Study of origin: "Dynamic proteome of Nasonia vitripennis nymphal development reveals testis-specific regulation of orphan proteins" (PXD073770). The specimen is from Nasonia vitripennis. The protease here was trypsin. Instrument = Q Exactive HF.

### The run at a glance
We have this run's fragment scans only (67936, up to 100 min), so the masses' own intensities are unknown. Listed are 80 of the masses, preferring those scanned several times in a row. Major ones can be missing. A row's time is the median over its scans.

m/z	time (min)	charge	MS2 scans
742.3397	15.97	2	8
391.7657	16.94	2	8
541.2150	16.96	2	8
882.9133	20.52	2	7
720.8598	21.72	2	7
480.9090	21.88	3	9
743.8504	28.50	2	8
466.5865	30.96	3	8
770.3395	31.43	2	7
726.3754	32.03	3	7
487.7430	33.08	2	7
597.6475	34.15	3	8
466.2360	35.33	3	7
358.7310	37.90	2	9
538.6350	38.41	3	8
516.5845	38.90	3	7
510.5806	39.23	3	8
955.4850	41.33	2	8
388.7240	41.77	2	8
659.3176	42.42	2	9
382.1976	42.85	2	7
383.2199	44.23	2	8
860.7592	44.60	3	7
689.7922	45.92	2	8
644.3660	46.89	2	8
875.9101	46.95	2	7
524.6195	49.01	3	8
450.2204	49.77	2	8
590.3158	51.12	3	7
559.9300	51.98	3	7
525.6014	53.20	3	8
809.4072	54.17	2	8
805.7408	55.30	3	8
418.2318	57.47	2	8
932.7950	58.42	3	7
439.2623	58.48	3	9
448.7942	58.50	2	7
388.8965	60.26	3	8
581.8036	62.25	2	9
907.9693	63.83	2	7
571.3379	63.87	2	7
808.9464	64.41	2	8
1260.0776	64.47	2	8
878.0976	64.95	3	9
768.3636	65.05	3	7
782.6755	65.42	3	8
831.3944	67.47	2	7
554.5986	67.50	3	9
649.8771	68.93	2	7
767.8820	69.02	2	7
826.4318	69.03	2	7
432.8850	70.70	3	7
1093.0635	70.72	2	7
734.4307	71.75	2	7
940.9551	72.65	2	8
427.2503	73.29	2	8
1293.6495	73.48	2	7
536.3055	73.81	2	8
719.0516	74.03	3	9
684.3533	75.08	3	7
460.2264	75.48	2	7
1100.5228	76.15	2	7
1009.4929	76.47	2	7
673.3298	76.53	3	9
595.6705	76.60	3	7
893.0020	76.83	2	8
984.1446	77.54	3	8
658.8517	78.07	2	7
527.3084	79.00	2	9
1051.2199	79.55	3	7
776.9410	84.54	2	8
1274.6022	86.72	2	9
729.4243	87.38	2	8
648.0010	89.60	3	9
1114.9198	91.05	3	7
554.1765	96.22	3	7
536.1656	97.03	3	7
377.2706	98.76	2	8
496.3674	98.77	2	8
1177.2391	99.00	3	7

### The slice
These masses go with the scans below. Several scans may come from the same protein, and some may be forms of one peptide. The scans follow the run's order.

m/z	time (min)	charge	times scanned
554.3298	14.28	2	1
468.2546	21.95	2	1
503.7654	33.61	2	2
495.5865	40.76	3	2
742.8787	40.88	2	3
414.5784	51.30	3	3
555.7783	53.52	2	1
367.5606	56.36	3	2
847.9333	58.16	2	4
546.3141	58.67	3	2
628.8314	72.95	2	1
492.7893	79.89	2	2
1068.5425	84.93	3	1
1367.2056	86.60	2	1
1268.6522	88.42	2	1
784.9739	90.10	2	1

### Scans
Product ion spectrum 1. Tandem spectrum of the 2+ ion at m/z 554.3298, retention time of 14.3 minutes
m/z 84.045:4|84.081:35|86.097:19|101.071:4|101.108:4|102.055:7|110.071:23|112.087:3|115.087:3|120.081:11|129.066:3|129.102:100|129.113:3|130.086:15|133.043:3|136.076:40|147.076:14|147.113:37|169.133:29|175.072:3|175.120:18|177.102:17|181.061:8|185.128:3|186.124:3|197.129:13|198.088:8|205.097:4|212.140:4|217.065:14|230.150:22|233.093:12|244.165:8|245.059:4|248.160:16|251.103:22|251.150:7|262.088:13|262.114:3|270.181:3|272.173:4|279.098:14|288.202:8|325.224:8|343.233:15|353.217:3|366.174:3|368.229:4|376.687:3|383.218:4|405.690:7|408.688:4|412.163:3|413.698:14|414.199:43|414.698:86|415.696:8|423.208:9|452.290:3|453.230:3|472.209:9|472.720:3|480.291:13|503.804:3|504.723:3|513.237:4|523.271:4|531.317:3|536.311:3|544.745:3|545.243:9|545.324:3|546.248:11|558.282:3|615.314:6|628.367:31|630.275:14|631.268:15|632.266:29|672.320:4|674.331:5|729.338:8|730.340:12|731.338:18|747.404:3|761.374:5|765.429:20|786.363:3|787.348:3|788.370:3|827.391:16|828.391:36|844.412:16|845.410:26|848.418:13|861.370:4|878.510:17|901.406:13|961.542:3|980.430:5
Assignments: 84.045 -> immonium E-H2O; 84.081 -> immonium K-NH3; 86.097 -> immonium L/I; 101.108 -> immonium K; 102.055 -> immonium E; 110.071 -> immonium H; 129.102 -> y1-H2O; 130.086 -> y1-NH3; 147.113 -> y1; 212.140 -> b2-H2O; 230.150 -> b2; 325.224 -> b3-H2O; 343.233 -> b3; 353.217 -> internal PALA; 383.218 -> y7(2+); 480.291 -> b4; 503.804 -> y9(2+); 531.317 -> y5; 545.324 -> prec-H2O(2+); 628.367 -> y6; 747.404 -> y7-H2O; 765.429 -> y7; 878.510 -> y8; 961.542 -> b9
Proposed peptide: TKIHPALAEK [near certain]
Protein: T-complex protein 1 subunit zeta (100116924, A0A7M7G7V0)

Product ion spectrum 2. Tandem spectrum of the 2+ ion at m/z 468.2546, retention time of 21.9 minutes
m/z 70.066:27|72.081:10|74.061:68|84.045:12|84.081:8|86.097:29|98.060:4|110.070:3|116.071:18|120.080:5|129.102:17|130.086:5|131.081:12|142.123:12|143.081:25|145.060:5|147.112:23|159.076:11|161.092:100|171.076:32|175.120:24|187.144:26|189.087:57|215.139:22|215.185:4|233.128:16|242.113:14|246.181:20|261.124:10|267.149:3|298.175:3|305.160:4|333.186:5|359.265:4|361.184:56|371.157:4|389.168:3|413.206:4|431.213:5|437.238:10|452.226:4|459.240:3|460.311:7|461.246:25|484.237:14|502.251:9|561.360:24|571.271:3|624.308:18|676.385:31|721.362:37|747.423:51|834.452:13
Assignments: 72.081 -> immonium V; 74.061 -> a1; 84.081 -> immonium K-NH3; 86.097 -> immonium L/I; 129.102 -> y1-H2O; 130.086 -> y1-NH3; 131.081 -> internal SA-CO; 147.112 -> y1; 159.076 -> internal SA; 161.092 -> a2; 171.076 -> b2-H2O; 187.144 -> internal TL-CO; 189.087 -> b2; 215.139 -> internal TL; 242.113 -> b3-H2O; 246.181 -> y2; 359.265 -> y3; 389.168 -> internal ADTT; 431.213 -> internal DTTL; 460.311 -> y4; 561.360 -> y5; 676.385 -> y6; 747.423 -> y7; 834.452 -> y8
Proposed peptide: TSADTTLVK [near certain]
Protein: T-complex protein 1 subunit zeta (100116924, A0A7M7G7V0)

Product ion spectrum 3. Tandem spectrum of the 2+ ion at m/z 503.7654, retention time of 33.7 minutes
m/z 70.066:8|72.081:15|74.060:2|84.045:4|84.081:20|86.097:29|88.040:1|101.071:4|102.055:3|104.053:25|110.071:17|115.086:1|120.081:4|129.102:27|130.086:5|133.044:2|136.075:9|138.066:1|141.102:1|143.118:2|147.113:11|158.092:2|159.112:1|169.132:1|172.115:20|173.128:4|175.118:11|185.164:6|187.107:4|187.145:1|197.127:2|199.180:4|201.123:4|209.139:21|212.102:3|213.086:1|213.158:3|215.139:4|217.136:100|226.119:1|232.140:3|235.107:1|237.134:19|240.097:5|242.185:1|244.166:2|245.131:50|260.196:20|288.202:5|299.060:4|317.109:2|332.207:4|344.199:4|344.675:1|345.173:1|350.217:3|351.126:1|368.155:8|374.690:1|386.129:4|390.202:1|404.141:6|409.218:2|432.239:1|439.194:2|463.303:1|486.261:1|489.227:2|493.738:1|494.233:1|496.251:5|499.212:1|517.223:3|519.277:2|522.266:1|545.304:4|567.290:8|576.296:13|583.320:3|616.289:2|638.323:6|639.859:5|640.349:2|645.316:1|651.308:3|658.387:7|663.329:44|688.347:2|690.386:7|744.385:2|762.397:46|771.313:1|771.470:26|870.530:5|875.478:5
Assignments: 72.081 -> immonium V; 84.081 -> immonium K-NH3; 86.097 -> immonium L/I; 88.040 -> immonium D; 104.053 -> immonium M; 129.102 -> y1-H2O; 130.086 -> y1-NH3; 147.113 -> y1; 159.112 -> internal VS-CO; 185.164 -> internal LV-CO; 187.107 -> internal VS; 213.158 -> internal LV; 217.136 -> a2; 242.185 -> y2-H2O; 245.131 -> b2; 260.196 -> y2; 317.109 -> internal GSGD; 344.199 -> b3; 519.277 -> y5; 576.296 -> y6; 645.316 -> y7-H2O; 663.329 -> y7; 744.385 -> y8-H2O; 762.397 -> y8; 875.478 -> y9
Proposed peptide: MLVSGSGDIK [near certain]
Protein: T-complex protein 1 subunit zeta (100116924, A0A7M7G7V0)
Probably mixed in: HVILLAEGR, 2+, precursor 504.30. Ions: 175.118 -> y1; 232.140 -> y2; 237.134 -> b2; 350.217 -> b3; 463.303 -> b4; 545.304 -> y5; 658.387 -> y6; 771.470 -> y7

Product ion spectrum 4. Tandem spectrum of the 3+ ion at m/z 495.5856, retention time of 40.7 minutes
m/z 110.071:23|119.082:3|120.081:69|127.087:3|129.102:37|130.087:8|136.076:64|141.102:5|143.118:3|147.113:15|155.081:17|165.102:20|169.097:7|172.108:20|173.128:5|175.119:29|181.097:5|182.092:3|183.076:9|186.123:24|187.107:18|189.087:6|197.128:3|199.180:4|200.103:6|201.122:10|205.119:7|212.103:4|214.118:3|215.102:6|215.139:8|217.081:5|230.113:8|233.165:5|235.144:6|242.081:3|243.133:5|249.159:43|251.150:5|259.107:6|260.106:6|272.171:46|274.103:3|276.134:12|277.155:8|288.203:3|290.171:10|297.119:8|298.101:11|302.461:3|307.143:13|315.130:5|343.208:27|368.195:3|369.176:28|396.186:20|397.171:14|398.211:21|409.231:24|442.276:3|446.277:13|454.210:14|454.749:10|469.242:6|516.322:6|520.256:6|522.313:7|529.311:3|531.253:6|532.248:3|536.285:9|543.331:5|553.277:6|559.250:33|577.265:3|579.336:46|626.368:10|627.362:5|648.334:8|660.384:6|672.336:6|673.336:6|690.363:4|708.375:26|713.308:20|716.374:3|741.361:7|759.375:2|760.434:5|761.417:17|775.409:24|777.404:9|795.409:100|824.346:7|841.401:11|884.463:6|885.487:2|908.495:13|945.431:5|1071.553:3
Assignments: 110.071 -> immonium H; 136.076 -> immonium Y; 172.108 -> a2; 173.128 -> internal IS-CO; 175.119 -> y1; 182.092 -> b2-H2O; 183.076 -> b2-NH3; 187.107 -> internal DV-CO; 189.087 -> internal SE-CO; 200.103 -> b2; 201.122 -> internal IS; 205.119 -> y3(2+); 215.102 -> internal DV; 217.081 -> internal SE; 249.159 -> internal YI-CO; 251.150 -> internal LH; 272.171 -> y2; 274.103 -> internal SEG; 277.155 -> internal YI; 290.171 -> y5(2+); 297.119 -> b3-H2O; 298.101 -> b3-NH3; 315.130 -> b3; 396.186 -> b4-H2O; 397.171 -> b4-NH3; 398.211 -> y7(2+); 409.231 -> y3; 454.749 -> y8(2+); 522.313 -> y4; 536.285 -> y9(2+); 559.250 -> b5-H2O; 577.265 -> b5; 579.336 -> y5; 672.336 -> b6-H2O; 690.363 -> y6-H2O; 708.375 -> y6; 777.404 -> y7-H2O; 795.409 -> y7; 908.495 -> y8; 945.431 -> b9-H2O; 1071.553 -> y9
Proposed peptide: QADVYISEGLHPR [near certain]
Protein: T-complex protein 1 subunit zeta (100116924, A0A7M7G7V0)

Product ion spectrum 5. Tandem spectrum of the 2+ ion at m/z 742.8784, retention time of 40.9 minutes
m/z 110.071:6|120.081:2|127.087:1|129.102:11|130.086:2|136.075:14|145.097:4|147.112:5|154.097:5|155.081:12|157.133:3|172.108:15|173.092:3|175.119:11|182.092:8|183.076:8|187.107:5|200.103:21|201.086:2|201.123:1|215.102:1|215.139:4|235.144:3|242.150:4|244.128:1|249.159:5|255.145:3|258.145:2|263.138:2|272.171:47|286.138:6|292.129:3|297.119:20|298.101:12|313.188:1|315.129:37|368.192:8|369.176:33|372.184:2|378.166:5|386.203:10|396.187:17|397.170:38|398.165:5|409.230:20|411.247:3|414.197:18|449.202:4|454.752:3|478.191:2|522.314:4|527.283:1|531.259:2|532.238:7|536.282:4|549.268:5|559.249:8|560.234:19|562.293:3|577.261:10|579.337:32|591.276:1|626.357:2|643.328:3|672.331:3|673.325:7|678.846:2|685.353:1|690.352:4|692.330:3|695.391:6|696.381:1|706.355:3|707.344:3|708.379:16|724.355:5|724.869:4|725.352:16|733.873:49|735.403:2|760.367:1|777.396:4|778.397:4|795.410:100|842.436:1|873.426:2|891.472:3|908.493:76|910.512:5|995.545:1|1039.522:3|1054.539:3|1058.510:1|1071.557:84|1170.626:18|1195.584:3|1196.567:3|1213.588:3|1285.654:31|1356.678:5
The same neutral mass as scan 4, in a different charge state and at about the same time. The peaks in common include scan 4's y4, y5, y6, y7, y8, y8(2+), y9 and y9(2+).
Assignments: 110.071 -> immonium H; 136.075 -> immonium Y; 172.108 -> a2; 175.119 -> y1; 182.092 -> b2-H2O; 183.076 -> b2-NH3; 187.107 -> internal DV-CO; 200.103 -> b2; 201.123 -> internal IS; 215.102 -> internal DV; 235.144 -> internal VY-CO; 255.145 -> y2-NH3; 263.138 -> internal VY; 272.171 -> y2; 286.138 -> internal ADV; 297.119 -> b3-H2O; 298.101 -> b3-NH3; 315.129 -> b3; 378.166 -> internal DVY; 386.203 -> a4; 396.187 -> b4-H2O; 397.170 -> b4-NH3; 409.230 -> y3; 414.197 -> b4; 449.202 -> internal ADVY; 454.752 -> y8(2+); 522.314 -> y4; 536.282 -> y9(2+); 549.268 -> a5; 559.249 -> b5-H2O; 560.234 -> b5-NH3; 577.261 -> b5; 579.337 -> y5; 643.328 -> y11(2+); 672.331 -> b6-H2O; 673.325 -> b6-NH3; 678.846 -> y12(2+); 708.379 -> y6; 733.873 -> prec-H2O(2+); 777.396 -> y7-H2O; 795.410 -> y7; 891.472 -> y8-NH3; 908.493 -> y8; 1054.539 -> y9-NH3; 1058.510 -> b10-H2O; 1071.557 -> y9; 1170.626 -> y10; 1196.567 -> b11-NH3; 1213.588 -> b11; 1285.654 -> y11; 1356.678 -> y12
Proposed peptide: QADVYISEGLHPR [near certain]
Protein: T-complex protein 1 subunit zeta (100116924, A0A7M7G7V0)

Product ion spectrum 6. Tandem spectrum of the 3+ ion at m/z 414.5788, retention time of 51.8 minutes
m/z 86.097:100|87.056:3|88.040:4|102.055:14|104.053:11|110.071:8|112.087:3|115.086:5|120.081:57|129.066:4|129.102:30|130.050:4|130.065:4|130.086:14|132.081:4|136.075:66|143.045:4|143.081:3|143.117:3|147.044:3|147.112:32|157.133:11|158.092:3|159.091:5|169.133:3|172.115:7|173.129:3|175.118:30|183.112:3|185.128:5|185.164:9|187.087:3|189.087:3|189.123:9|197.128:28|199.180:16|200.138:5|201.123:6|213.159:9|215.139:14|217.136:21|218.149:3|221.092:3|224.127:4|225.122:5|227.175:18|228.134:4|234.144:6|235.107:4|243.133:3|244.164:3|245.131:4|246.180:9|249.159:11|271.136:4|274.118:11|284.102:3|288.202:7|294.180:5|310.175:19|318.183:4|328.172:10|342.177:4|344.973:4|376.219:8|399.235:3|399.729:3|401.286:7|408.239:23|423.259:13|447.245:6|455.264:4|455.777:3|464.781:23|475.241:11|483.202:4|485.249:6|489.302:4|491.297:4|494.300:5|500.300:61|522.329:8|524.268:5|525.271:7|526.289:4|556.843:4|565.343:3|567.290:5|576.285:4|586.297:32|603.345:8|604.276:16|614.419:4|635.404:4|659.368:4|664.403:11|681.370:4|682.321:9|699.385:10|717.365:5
Assignments: 86.097 -> immonium L/I; 87.056 -> immonium N; 115.086 -> a2; 129.102 -> y1-H2O; 130.086 -> y1-NH3; 143.081 -> b2; 147.112 -> y1; 200.138 -> y2-H2O; 201.123 -> y2-NH3; 218.149 -> y2; 271.136 -> b3; 342.177 -> b4; 376.219 -> y4; 455.264 -> b5; 489.302 -> y5; 603.345 -> y6
Proposed peptide: AAQALAINISAAK [near certain]
Protein: T-complex protein 1 subunit zeta (100116924, A0A7M7G7V0)

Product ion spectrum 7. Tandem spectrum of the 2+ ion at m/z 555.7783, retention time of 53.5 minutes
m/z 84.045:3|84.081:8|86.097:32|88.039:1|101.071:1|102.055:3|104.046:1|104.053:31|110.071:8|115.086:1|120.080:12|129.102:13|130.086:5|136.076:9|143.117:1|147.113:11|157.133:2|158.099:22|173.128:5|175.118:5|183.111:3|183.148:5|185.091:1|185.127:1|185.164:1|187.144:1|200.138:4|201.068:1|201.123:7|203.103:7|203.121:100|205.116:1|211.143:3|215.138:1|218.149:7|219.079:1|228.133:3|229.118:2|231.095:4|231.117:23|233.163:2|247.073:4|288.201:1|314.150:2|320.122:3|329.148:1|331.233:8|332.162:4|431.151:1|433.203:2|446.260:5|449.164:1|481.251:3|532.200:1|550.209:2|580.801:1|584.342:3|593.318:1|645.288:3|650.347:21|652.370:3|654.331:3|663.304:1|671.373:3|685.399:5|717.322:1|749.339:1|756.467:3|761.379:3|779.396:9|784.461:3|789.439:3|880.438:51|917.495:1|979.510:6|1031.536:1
Assignments: 84.045 -> immonium E-H2O; 84.081 -> immonium K-NH3; 86.097 -> immonium L/I; 88.039 -> immonium D; 102.055 -> immonium E; 104.053 -> immonium M; 120.080 -> immonium F; 129.102 -> y1-H2O; 130.086 -> y1-NH3; 147.113 -> y1; 157.133 -> internal LA-CO; 185.127 -> internal LA; 200.138 -> y2-H2O; 201.123 -> y2-NH3; 203.103 -> internal TE-CO; 203.121 -> a2; 218.149 -> y2; 229.118 -> internal DL; 231.095 -> internal TE; 231.117 -> b2; 314.150 -> b3-H2O; 320.122 -> internal GFD; 331.233 -> y3; 332.162 -> b3; 446.260 -> y4; 449.164 -> internal EGFD; 481.251 -> y9-H2O(2+); 593.318 -> y5; 650.347 -> y6; 761.379 -> y7-H2O; 779.396 -> y7; 880.438 -> y8; 979.510 -> y9
Proposed peptide: MVTEGFDLAK [near certain]
Protein: T-complex protein 1 subunit zeta (100116924, A0A7M7G7V0)

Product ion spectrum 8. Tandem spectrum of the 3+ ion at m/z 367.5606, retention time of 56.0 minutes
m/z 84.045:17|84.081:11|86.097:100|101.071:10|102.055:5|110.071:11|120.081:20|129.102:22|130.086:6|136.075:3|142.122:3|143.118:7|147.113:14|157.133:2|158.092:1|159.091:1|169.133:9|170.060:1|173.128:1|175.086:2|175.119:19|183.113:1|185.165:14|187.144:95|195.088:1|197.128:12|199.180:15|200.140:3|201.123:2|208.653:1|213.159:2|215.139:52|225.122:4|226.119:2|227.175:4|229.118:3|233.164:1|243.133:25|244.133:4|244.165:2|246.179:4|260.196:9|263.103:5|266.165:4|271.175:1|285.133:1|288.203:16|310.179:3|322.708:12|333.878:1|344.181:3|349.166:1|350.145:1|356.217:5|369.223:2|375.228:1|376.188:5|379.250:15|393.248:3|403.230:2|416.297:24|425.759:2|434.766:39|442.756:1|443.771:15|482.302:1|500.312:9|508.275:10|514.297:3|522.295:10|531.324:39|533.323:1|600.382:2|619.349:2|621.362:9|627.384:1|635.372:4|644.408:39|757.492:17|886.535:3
Assignments: 84.045 -> immonium E-H2O; 84.081 -> immonium K-NH3; 86.097 -> immonium L/I; 102.055 -> immonium E; 158.092 -> y1-NH3; 175.119 -> y1; 187.144 -> a2; 197.128 -> b2-H2O; 199.180 -> internal LL-CO; 200.140 -> y3-NH3(2+); 201.123 -> internal LD-CO; 208.653 -> y3(2+); 215.139 -> b2; 225.122 -> internal LE-H2O; 227.175 -> internal LL; 229.118 -> internal LD; 243.133 -> internal LE; 266.165 -> y4(2+); 271.175 -> y2-NH3; 288.203 -> y2; 322.708 -> y5(2+); 333.878 -> y8(3+); 344.181 -> b3; 356.217 -> internal LEL; 379.250 -> y6(2+); 416.297 -> y3; 434.766 -> y7-H2O(2+); 443.771 -> y7(2+); 500.312 -> y8(2+); 514.297 -> y4-NH3; 531.324 -> y4; 627.384 -> y5-NH3; 644.408 -> y5; 757.492 -> y6; 886.535 -> y7
Proposed peptide: TLELLDKIR [near certain]
Protein: T-complex protein 1 subunit zeta (100116924, A0A7M7G7V0)

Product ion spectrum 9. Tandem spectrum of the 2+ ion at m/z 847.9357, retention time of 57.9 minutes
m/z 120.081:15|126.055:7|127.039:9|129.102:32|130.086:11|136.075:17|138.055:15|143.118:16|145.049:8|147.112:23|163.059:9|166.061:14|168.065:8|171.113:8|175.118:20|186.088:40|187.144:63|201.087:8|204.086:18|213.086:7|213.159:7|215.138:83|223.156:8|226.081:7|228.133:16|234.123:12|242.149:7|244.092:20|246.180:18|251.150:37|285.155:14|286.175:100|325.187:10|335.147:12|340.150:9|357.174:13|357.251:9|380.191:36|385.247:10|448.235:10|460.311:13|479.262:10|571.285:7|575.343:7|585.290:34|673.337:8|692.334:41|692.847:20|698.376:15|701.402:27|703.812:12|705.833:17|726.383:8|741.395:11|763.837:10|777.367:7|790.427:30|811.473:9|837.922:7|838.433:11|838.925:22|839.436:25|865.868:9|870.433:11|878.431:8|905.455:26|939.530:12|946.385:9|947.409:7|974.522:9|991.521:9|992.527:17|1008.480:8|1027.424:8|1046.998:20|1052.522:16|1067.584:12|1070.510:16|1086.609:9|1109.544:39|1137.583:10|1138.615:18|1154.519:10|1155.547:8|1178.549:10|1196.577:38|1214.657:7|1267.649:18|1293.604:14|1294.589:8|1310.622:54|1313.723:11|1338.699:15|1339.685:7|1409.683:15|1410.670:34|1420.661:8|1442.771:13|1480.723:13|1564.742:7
Assignments: 120.081 -> immonium F; 129.102 -> y1-H2O; 130.086 -> y1-NH3; 147.112 -> y1; 187.144 -> a2; 215.138 -> b2; 246.180 -> y2; 285.155 -> internal AVN; 286.175 -> b3; 357.251 -> a4; 385.247 -> b4; 460.311 -> y4; 575.343 -> y5; 790.427 -> y7; 838.925 -> prec-H2O(2+); 905.455 -> y8; 1052.522 -> y9; 1109.544 -> y10; 1196.577 -> y11; 1310.622 -> y12; 1409.683 -> y13; 1480.723 -> y14
Proposed peptide: TLAVNSGFDSQDTIVK [near certain]
Protein: T-complex protein 1 subunit zeta (100116924, A0A7M7G7V0)

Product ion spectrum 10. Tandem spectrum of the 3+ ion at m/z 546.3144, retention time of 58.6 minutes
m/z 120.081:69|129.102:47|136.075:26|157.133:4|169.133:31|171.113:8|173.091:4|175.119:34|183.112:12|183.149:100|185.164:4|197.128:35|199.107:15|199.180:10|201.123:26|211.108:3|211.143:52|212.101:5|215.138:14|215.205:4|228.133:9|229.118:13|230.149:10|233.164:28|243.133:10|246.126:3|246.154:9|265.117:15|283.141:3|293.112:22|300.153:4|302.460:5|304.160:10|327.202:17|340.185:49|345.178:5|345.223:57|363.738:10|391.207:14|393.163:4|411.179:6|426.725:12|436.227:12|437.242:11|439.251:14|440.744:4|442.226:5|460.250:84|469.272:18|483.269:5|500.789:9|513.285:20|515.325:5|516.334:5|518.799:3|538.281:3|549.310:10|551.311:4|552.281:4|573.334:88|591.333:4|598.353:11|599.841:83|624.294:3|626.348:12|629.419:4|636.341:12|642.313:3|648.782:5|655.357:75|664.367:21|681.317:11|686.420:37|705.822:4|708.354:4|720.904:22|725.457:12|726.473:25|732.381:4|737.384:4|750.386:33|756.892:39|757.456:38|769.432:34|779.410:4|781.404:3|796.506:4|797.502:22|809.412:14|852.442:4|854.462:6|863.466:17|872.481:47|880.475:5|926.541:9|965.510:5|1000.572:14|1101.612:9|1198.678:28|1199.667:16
Assignments: 169.133 -> a2; 171.113 -> internal VA; 175.119 -> y1; 183.149 -> internal PI-CO; 197.128 -> b2; 199.107 -> internal PT; 201.123 -> internal LD-CO; 211.143 -> internal PI; 215.138 -> internal IE-CO; 229.118 -> internal LD; 230.149 -> internal TK; 243.133 -> internal IE; 246.154 -> y2; 300.153 -> internal DAL; 327.202 -> internal PTK; 340.185 -> internal PIE; 345.178 -> internal TKD; 345.223 -> y3; 439.251 -> b4; 440.744 -> b8(2+); 442.226 -> internal PTKD; 460.250 -> y4; 500.789 -> y9(2+); 551.311 -> y10(2+); 573.334 -> y5; 591.333 -> y11-NH3(2+); 599.841 -> y11(2+); 626.348 -> internal PTKDAL; 655.357 -> y12-H2O(2+); 664.367 -> y12(2+); 686.420 -> y6; 720.904 -> y13(2+); 757.456 -> y7; 769.432 -> y14(2+); 854.462 -> y8-H2O; 872.481 -> y8; 880.475 -> b8; 1000.572 -> y9; 1101.612 -> y10; 1198.678 -> y11
Proposed peptide: VPIEPTKDALLDVAR [near certain]
Protein: T-complex protein 1 subunit zeta (100116924, A0A7M7G7V0)

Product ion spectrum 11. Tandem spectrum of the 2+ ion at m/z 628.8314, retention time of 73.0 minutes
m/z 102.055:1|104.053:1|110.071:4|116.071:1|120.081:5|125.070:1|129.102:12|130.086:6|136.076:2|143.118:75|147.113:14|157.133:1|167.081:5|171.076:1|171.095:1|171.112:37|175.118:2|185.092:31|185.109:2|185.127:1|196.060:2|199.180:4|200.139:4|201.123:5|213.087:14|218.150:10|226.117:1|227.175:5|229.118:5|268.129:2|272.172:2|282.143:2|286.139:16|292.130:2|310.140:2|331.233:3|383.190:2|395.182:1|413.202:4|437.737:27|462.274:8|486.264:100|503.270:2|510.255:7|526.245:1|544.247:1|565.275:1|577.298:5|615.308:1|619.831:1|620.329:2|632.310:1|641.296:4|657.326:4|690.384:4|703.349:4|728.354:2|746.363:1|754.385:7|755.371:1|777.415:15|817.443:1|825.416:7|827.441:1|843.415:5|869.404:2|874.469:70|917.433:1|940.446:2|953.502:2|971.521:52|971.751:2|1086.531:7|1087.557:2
Assignments: 104.053 -> immonium M; 129.102 -> y1-H2O; 130.086 -> y1-NH3; 143.118 -> a2; 147.113 -> y1; 157.133 -> internal LA-CO; 167.081 -> internal PS-H2O; 171.112 -> b2; 185.092 -> internal PS; 185.127 -> internal LA; 200.139 -> y2-H2O; 201.123 -> y2-NH3; 213.087 -> internal DP; 218.150 -> y2; 229.118 -> internal ID; 268.129 -> b3-H2O; 282.143 -> internal PPS; 286.139 -> b3; 310.140 -> internal DPP; 331.233 -> y3; 383.190 -> b4; 413.202 -> internal PSLD; 437.737 -> y8(2+); 462.274 -> y4; 486.264 -> y9(2+); 510.255 -> internal PPSLD; 544.247 -> internal PSLDM; 577.298 -> y5; 619.831 -> prec-H2O(2+); 620.329 -> prec-H2O(2+) M+1; 641.296 -> internal PPSLDM; 657.326 -> internal PSLDML; 690.384 -> y6; 777.415 -> y7; 874.469 -> y8; 953.502 -> y9-H2O; 971.521 -> y9
Proposed peptide: GIDPPSLDMLAK [near certain]
Protein: T-complex protein 1 subunit zeta (100116924, A0A7M7G7V0)

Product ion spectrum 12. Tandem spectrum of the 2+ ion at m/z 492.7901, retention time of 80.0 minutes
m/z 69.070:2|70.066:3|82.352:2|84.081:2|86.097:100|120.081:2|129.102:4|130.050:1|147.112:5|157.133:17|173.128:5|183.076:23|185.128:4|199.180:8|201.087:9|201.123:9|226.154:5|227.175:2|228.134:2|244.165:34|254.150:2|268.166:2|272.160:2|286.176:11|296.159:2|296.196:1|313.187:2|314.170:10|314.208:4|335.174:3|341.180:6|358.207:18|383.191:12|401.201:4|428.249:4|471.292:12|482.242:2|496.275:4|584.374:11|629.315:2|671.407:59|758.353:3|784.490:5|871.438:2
Assignments: 70.066 -> immonium P; 84.081 -> immonium K-NH3; 86.097 -> immonium L/I; 129.102 -> y1-H2O; 130.050 -> b1; 147.112 -> y1; 157.133 -> internal AI-CO; 173.128 -> internal IS-CO; 183.076 -> b2-H2O; 185.128 -> internal AI; 201.087 -> b2; 201.123 -> internal IS; 226.154 -> y2-H2O; 228.134 -> internal LN; 244.165 -> y2; 254.150 -> internal AIS-H2O; 272.160 -> internal AIS; 286.176 -> a3; 296.159 -> b3-H2O; 296.196 -> internal ISL-H2O; 314.170 -> b3; 314.208 -> internal ISL; 341.180 -> y3-NH3; 358.207 -> y3; 383.191 -> b4-H2O; 401.201 -> b4; 428.249 -> internal SLLN; 471.292 -> y4; 496.275 -> b5-H2O; 584.374 -> y5; 671.407 -> y6; 784.490 -> y7
Proposed peptide: (+42.01)-SAISLLNPK [near certain]
Protein: T-complex protein 1 subunit zeta (100116924, A0A7M7G7V0)
Probably mixed in: ILEFFGMK, 2+, precursor 492.76. Ions: 227.175 -> b2; 335.174 -> y3; 482.242 -> y4; 758.353 -> y6; 871.438 -> y7

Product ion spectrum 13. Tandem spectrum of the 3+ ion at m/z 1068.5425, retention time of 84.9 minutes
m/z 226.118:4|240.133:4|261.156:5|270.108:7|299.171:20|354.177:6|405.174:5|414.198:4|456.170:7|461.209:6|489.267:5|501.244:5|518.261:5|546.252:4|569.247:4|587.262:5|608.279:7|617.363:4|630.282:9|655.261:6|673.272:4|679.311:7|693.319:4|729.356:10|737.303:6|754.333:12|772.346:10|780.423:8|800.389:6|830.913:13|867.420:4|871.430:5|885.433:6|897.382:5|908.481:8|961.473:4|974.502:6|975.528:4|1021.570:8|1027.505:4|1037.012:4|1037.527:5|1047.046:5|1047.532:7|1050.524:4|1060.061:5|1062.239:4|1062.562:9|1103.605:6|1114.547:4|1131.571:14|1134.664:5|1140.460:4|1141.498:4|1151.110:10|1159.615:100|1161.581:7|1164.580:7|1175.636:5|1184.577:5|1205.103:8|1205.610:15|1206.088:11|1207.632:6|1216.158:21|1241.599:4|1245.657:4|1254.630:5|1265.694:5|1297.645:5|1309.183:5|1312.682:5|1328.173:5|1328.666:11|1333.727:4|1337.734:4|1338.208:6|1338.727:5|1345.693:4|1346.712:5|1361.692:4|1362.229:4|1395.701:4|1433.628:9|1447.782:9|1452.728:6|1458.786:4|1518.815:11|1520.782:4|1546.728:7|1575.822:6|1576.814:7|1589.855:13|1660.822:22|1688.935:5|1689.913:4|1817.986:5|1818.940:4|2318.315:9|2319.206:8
Assignments: 226.118 -> internal PGA; 299.171 -> b3; 354.177 -> internal PGAGA; 405.174 -> internal GAFE; 414.198 -> b4; 489.267 -> y4; 501.244 -> internal PGAGAF; 617.363 -> y5; 655.261 -> b7-H2O; 673.272 -> b7; 754.333 -> b8-H2O; 772.346 -> b8; 780.423 -> y6; 867.420 -> b9-H2O; 885.433 -> b9; 908.481 -> y7; 974.502 -> y17-NH3(2+); 1021.570 -> y8; 1047.046 -> y19(2+); 1062.562 -> prec-NH3(3+); 1134.664 -> y9; 1151.110 -> y22-NH3(2+); 1159.615 -> y22(2+); 1207.632 -> y23-NH3(2+); 1216.158 -> y23(2+); 1265.694 -> y24(2+); 1309.183 -> y25(2+); 1333.727 -> y11; 1337.734 -> y26(2+); 1447.782 -> y12; 1452.728 -> y28(2+); 1518.815 -> y13; 1589.855 -> y14; 1688.935 -> y15; 1817.986 -> y16
Proposed peptide: NAIDDGSVIPGAGAFEVAANQALLQYKNEVK picked at isotope +1 [very likely]
Protein: T-complex protein 1 subunit zeta (100116924, A0A7M7G7V0)

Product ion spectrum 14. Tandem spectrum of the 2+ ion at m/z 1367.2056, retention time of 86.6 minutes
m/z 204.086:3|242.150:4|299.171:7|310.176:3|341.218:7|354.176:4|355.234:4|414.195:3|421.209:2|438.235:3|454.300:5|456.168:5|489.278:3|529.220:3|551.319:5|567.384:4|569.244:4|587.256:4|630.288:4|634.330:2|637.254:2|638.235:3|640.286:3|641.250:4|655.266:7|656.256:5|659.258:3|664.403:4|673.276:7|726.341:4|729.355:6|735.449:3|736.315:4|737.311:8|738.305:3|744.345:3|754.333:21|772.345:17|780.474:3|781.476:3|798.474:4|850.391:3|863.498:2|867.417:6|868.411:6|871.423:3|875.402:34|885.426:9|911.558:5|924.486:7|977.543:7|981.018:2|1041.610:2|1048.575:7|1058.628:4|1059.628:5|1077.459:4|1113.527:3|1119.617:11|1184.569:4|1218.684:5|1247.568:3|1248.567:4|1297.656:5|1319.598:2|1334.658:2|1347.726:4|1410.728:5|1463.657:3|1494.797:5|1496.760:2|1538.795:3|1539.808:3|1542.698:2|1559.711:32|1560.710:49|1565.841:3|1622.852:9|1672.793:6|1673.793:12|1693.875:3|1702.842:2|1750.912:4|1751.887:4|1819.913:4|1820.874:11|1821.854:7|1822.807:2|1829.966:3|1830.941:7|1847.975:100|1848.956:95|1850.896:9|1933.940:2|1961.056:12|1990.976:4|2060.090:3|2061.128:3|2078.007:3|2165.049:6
Assignments: 242.150 -> internal LQ; 299.171 -> b3; 310.176 -> y2; 354.176 -> internal PGAGA; 355.234 -> internal LLQ; 414.195 -> b4; 421.209 -> y3-NH3; 438.235 -> y3; 529.220 -> b5; 551.319 -> y4; 655.266 -> b7-H2O; 656.256 -> b7-NH3; 664.403 -> y5; 673.276 -> b7; 735.449 -> y6; 754.333 -> b8-H2O; 772.345 -> b8; 863.498 -> y7; 867.417 -> b9-H2O; 868.411 -> b9-NH3; 885.426 -> b9; 924.486 -> y18(2+); 977.543 -> y8; 981.018 -> y19(2+); 1048.575 -> y9; 1119.617 -> y10; 1218.684 -> y11; 1347.726 -> y12; 1494.797 -> y13; 1565.841 -> y14; 1622.852 -> y15; 1693.875 -> y16; 1750.912 -> y17; 1829.966 -> y18-H2O; 1830.941 -> y18-NH3; 1847.975 -> y18; 1961.056 -> y19; 2060.090 -> y20; 2165.049 -> b23-NH3
Proposed peptide: NAIDDGSVIPGAGAFEVAANQALLQYK picked at isotope +1 [near certain]
Protein: T-complex protein 1 subunit zeta (100116924, A0A7M7G7V0)

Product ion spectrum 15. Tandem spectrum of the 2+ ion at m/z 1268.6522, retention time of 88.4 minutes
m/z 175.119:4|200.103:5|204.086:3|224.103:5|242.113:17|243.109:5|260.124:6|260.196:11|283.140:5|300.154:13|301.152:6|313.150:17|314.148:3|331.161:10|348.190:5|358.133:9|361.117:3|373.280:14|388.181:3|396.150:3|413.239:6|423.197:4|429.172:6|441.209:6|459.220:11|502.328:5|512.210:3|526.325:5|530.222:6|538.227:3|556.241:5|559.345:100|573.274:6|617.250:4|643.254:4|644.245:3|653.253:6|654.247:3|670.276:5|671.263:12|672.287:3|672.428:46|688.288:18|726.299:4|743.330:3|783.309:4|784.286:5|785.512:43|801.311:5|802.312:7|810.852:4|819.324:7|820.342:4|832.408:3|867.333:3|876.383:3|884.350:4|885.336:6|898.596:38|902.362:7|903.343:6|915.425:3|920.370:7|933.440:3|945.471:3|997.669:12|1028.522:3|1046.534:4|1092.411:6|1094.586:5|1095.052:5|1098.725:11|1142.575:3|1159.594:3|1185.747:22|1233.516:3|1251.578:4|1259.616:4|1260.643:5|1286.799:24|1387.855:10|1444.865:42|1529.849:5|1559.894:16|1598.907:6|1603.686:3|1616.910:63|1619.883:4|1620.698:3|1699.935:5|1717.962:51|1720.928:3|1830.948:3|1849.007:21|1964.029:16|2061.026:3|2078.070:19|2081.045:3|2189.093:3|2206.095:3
Assignments: 200.103 -> internal AQ; 242.113 -> b3-H2O; 243.109 -> internal QN; 260.124 -> b3; 260.196 -> y2; 283.140 -> internal TAQ-H2O; 300.154 -> internal IGE; 301.152 -> internal TAQ; 313.150 -> b4-H2O; 314.148 -> internal AQN; 331.161 -> b4; 358.133 -> internal QND; 361.117 -> internal NDM; 373.280 -> y3; 388.181 -> internal STAQ; 413.239 -> internal LIGE; 429.172 -> internal AQND; 441.209 -> b5-H2O; 459.220 -> b5; 502.328 -> y4; 556.241 -> b6-NH3; 559.345 -> y5; 670.276 -> b7-H2O; 671.263 -> b7-NH3; 672.428 -> y6; 688.288 -> b7; 785.512 -> y7; 801.311 -> b8-H2O; 802.312 -> b8-NH3; 819.324 -> b8; 898.596 -> y8; 902.362 -> b9-H2O; 903.343 -> b9-NH3; 920.370 -> b9; 997.669 -> y9; 1092.411 -> b11; 1095.052 -> y21-NH3(2+); 1098.725 -> y10; 1185.747 -> y11; 1286.799 -> y12; 1387.855 -> y13; 1444.865 -> y14; 1559.894 -> y15; 1598.907 -> y16-H2O; 1616.910 -> y16; 1620.698 -> b17-H2O; 1699.935 -> y17-H2O; 1717.962 -> y17; 1849.007 -> y18; 1964.029 -> y19; 2061.026 -> y20-NH3; 2078.070 -> y20; 2189.093 -> y21-NH3; 2206.095 -> y21
Proposed peptide: ASTAQNDMTGDGTTSTVLLIGELLK [very likely]
Protein: T-complex protein 1 subunit zeta (100116924, A0A7M7G7V0)

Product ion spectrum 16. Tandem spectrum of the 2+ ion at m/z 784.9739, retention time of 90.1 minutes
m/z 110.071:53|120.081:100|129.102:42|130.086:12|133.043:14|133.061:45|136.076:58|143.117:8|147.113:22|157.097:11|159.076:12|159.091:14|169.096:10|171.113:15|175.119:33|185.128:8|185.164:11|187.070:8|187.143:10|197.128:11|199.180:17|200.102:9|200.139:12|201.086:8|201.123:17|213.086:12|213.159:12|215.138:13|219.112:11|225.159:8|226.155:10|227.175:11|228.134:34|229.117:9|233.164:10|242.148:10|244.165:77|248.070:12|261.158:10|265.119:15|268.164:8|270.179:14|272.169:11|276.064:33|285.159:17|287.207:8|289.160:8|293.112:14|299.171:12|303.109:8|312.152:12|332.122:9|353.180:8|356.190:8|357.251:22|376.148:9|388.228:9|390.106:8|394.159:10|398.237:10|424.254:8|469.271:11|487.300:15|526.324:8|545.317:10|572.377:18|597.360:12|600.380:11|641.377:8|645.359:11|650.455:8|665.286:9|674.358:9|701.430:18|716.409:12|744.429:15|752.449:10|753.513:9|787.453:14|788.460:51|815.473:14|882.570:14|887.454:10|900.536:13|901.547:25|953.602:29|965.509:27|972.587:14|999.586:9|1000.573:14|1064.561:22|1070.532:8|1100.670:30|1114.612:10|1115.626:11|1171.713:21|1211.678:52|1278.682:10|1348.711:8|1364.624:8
Assignments: 120.081 -> immonium F; 129.102 -> y1-H2O; 130.086 -> y1-NH3; 143.117 -> a2; 147.113 -> y1; 171.113 -> b2; 226.155 -> y2-H2O; 244.165 -> y2; 270.179 -> b3; 299.171 -> internal VQA; 356.190 -> internal GVQA; 357.251 -> y3; 398.237 -> b4; 469.271 -> b5; 641.377 -> y12-H2O(2+); 753.513 -> y7; 882.570 -> y8; 887.454 -> b9; 953.602 -> y9; 1100.670 -> y10; 1171.713 -> y11
Proposed peptide: LGVQAFAEALLVIPK [near certain]
Protein: T-complex protein 1 subunit zeta (100116924, A0A7M7G7V0)

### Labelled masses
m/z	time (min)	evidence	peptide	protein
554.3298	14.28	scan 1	TKIHPALAEK	T-complex protein 1 subunit zeta (A0A7M7G7V0)
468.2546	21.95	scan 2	TSADTTLVK	T-complex protein 1 subunit zeta (A0A7M7G7V0)
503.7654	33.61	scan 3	MLVSGSGDIK	T-complex protein 1 subunit zeta (A0A7M7G7V0)
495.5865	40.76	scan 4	QADVYISEGLHPR	T-complex protein 1 subunit zeta (A0A7M7G7V0)
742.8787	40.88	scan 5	QADVYISEGLHPR	T-complex protein 1 subunit zeta (A0A7M7G7V0)
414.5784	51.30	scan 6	AAQALAINISAAK	T-complex protein 1 subunit zeta (A0A7M7G7V0)
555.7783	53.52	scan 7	MVTEGFDLAK	T-complex protein 1 subunit zeta (A0A7M7G7V0)
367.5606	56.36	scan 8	TLELLDKIR	T-complex protein 1 subunit zeta (A0A7M7G7V0)
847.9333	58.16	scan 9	TLAVNSGFDSQDTIVK	T-complex protein 1 subunit zeta (A0A7M7G7V0)
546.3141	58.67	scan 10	VPIEPTKDALLDVAR	T-complex protein 1 subunit zeta (A0A7M7G7V0)
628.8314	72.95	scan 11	GIDPPSLDMLAK	T-complex protein 1 subunit zeta (A0A7M7G7V0)
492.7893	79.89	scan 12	(+42.01)-SAISLLNPK	T-complex protein 1 subunit zeta (A0A7M7G7V0)
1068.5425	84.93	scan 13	NAIDDGSVIPGAGAFEVAANQALLQYKNEVK picked at isotope +1	T-complex protein 1 subunit zeta (A0A7M7G7V0)
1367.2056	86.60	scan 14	NAIDDGSVIPGAGAFEVAANQALLQYK picked at isotope +1	T-complex protein 1 subunit zeta (A0A7M7G7V0)
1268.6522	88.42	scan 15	ASTAQNDMTGDGTTSTVLLIGELLK	T-complex protein 1 subunit zeta (A0A7M7G7V0)
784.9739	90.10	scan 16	LGVQAFAEALLVIPK	T-complex protein 1 subunit zeta (A0A7M7G7V0)

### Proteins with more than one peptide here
- Scans 1, 2, 3, 4, 5, 6, 7, 8, 9, 10, 11, 12, 13, 14, 15 and 16: 15 peptides of T-complex protein 1 subunit zeta (100116924, A0A7M7G7V0). These scans cover residues 2-10, 16-28, 46-55, 80-127, 130-153, 158-167, 200-208, 296-307, 400-430 and 435-465 of its 531 residues.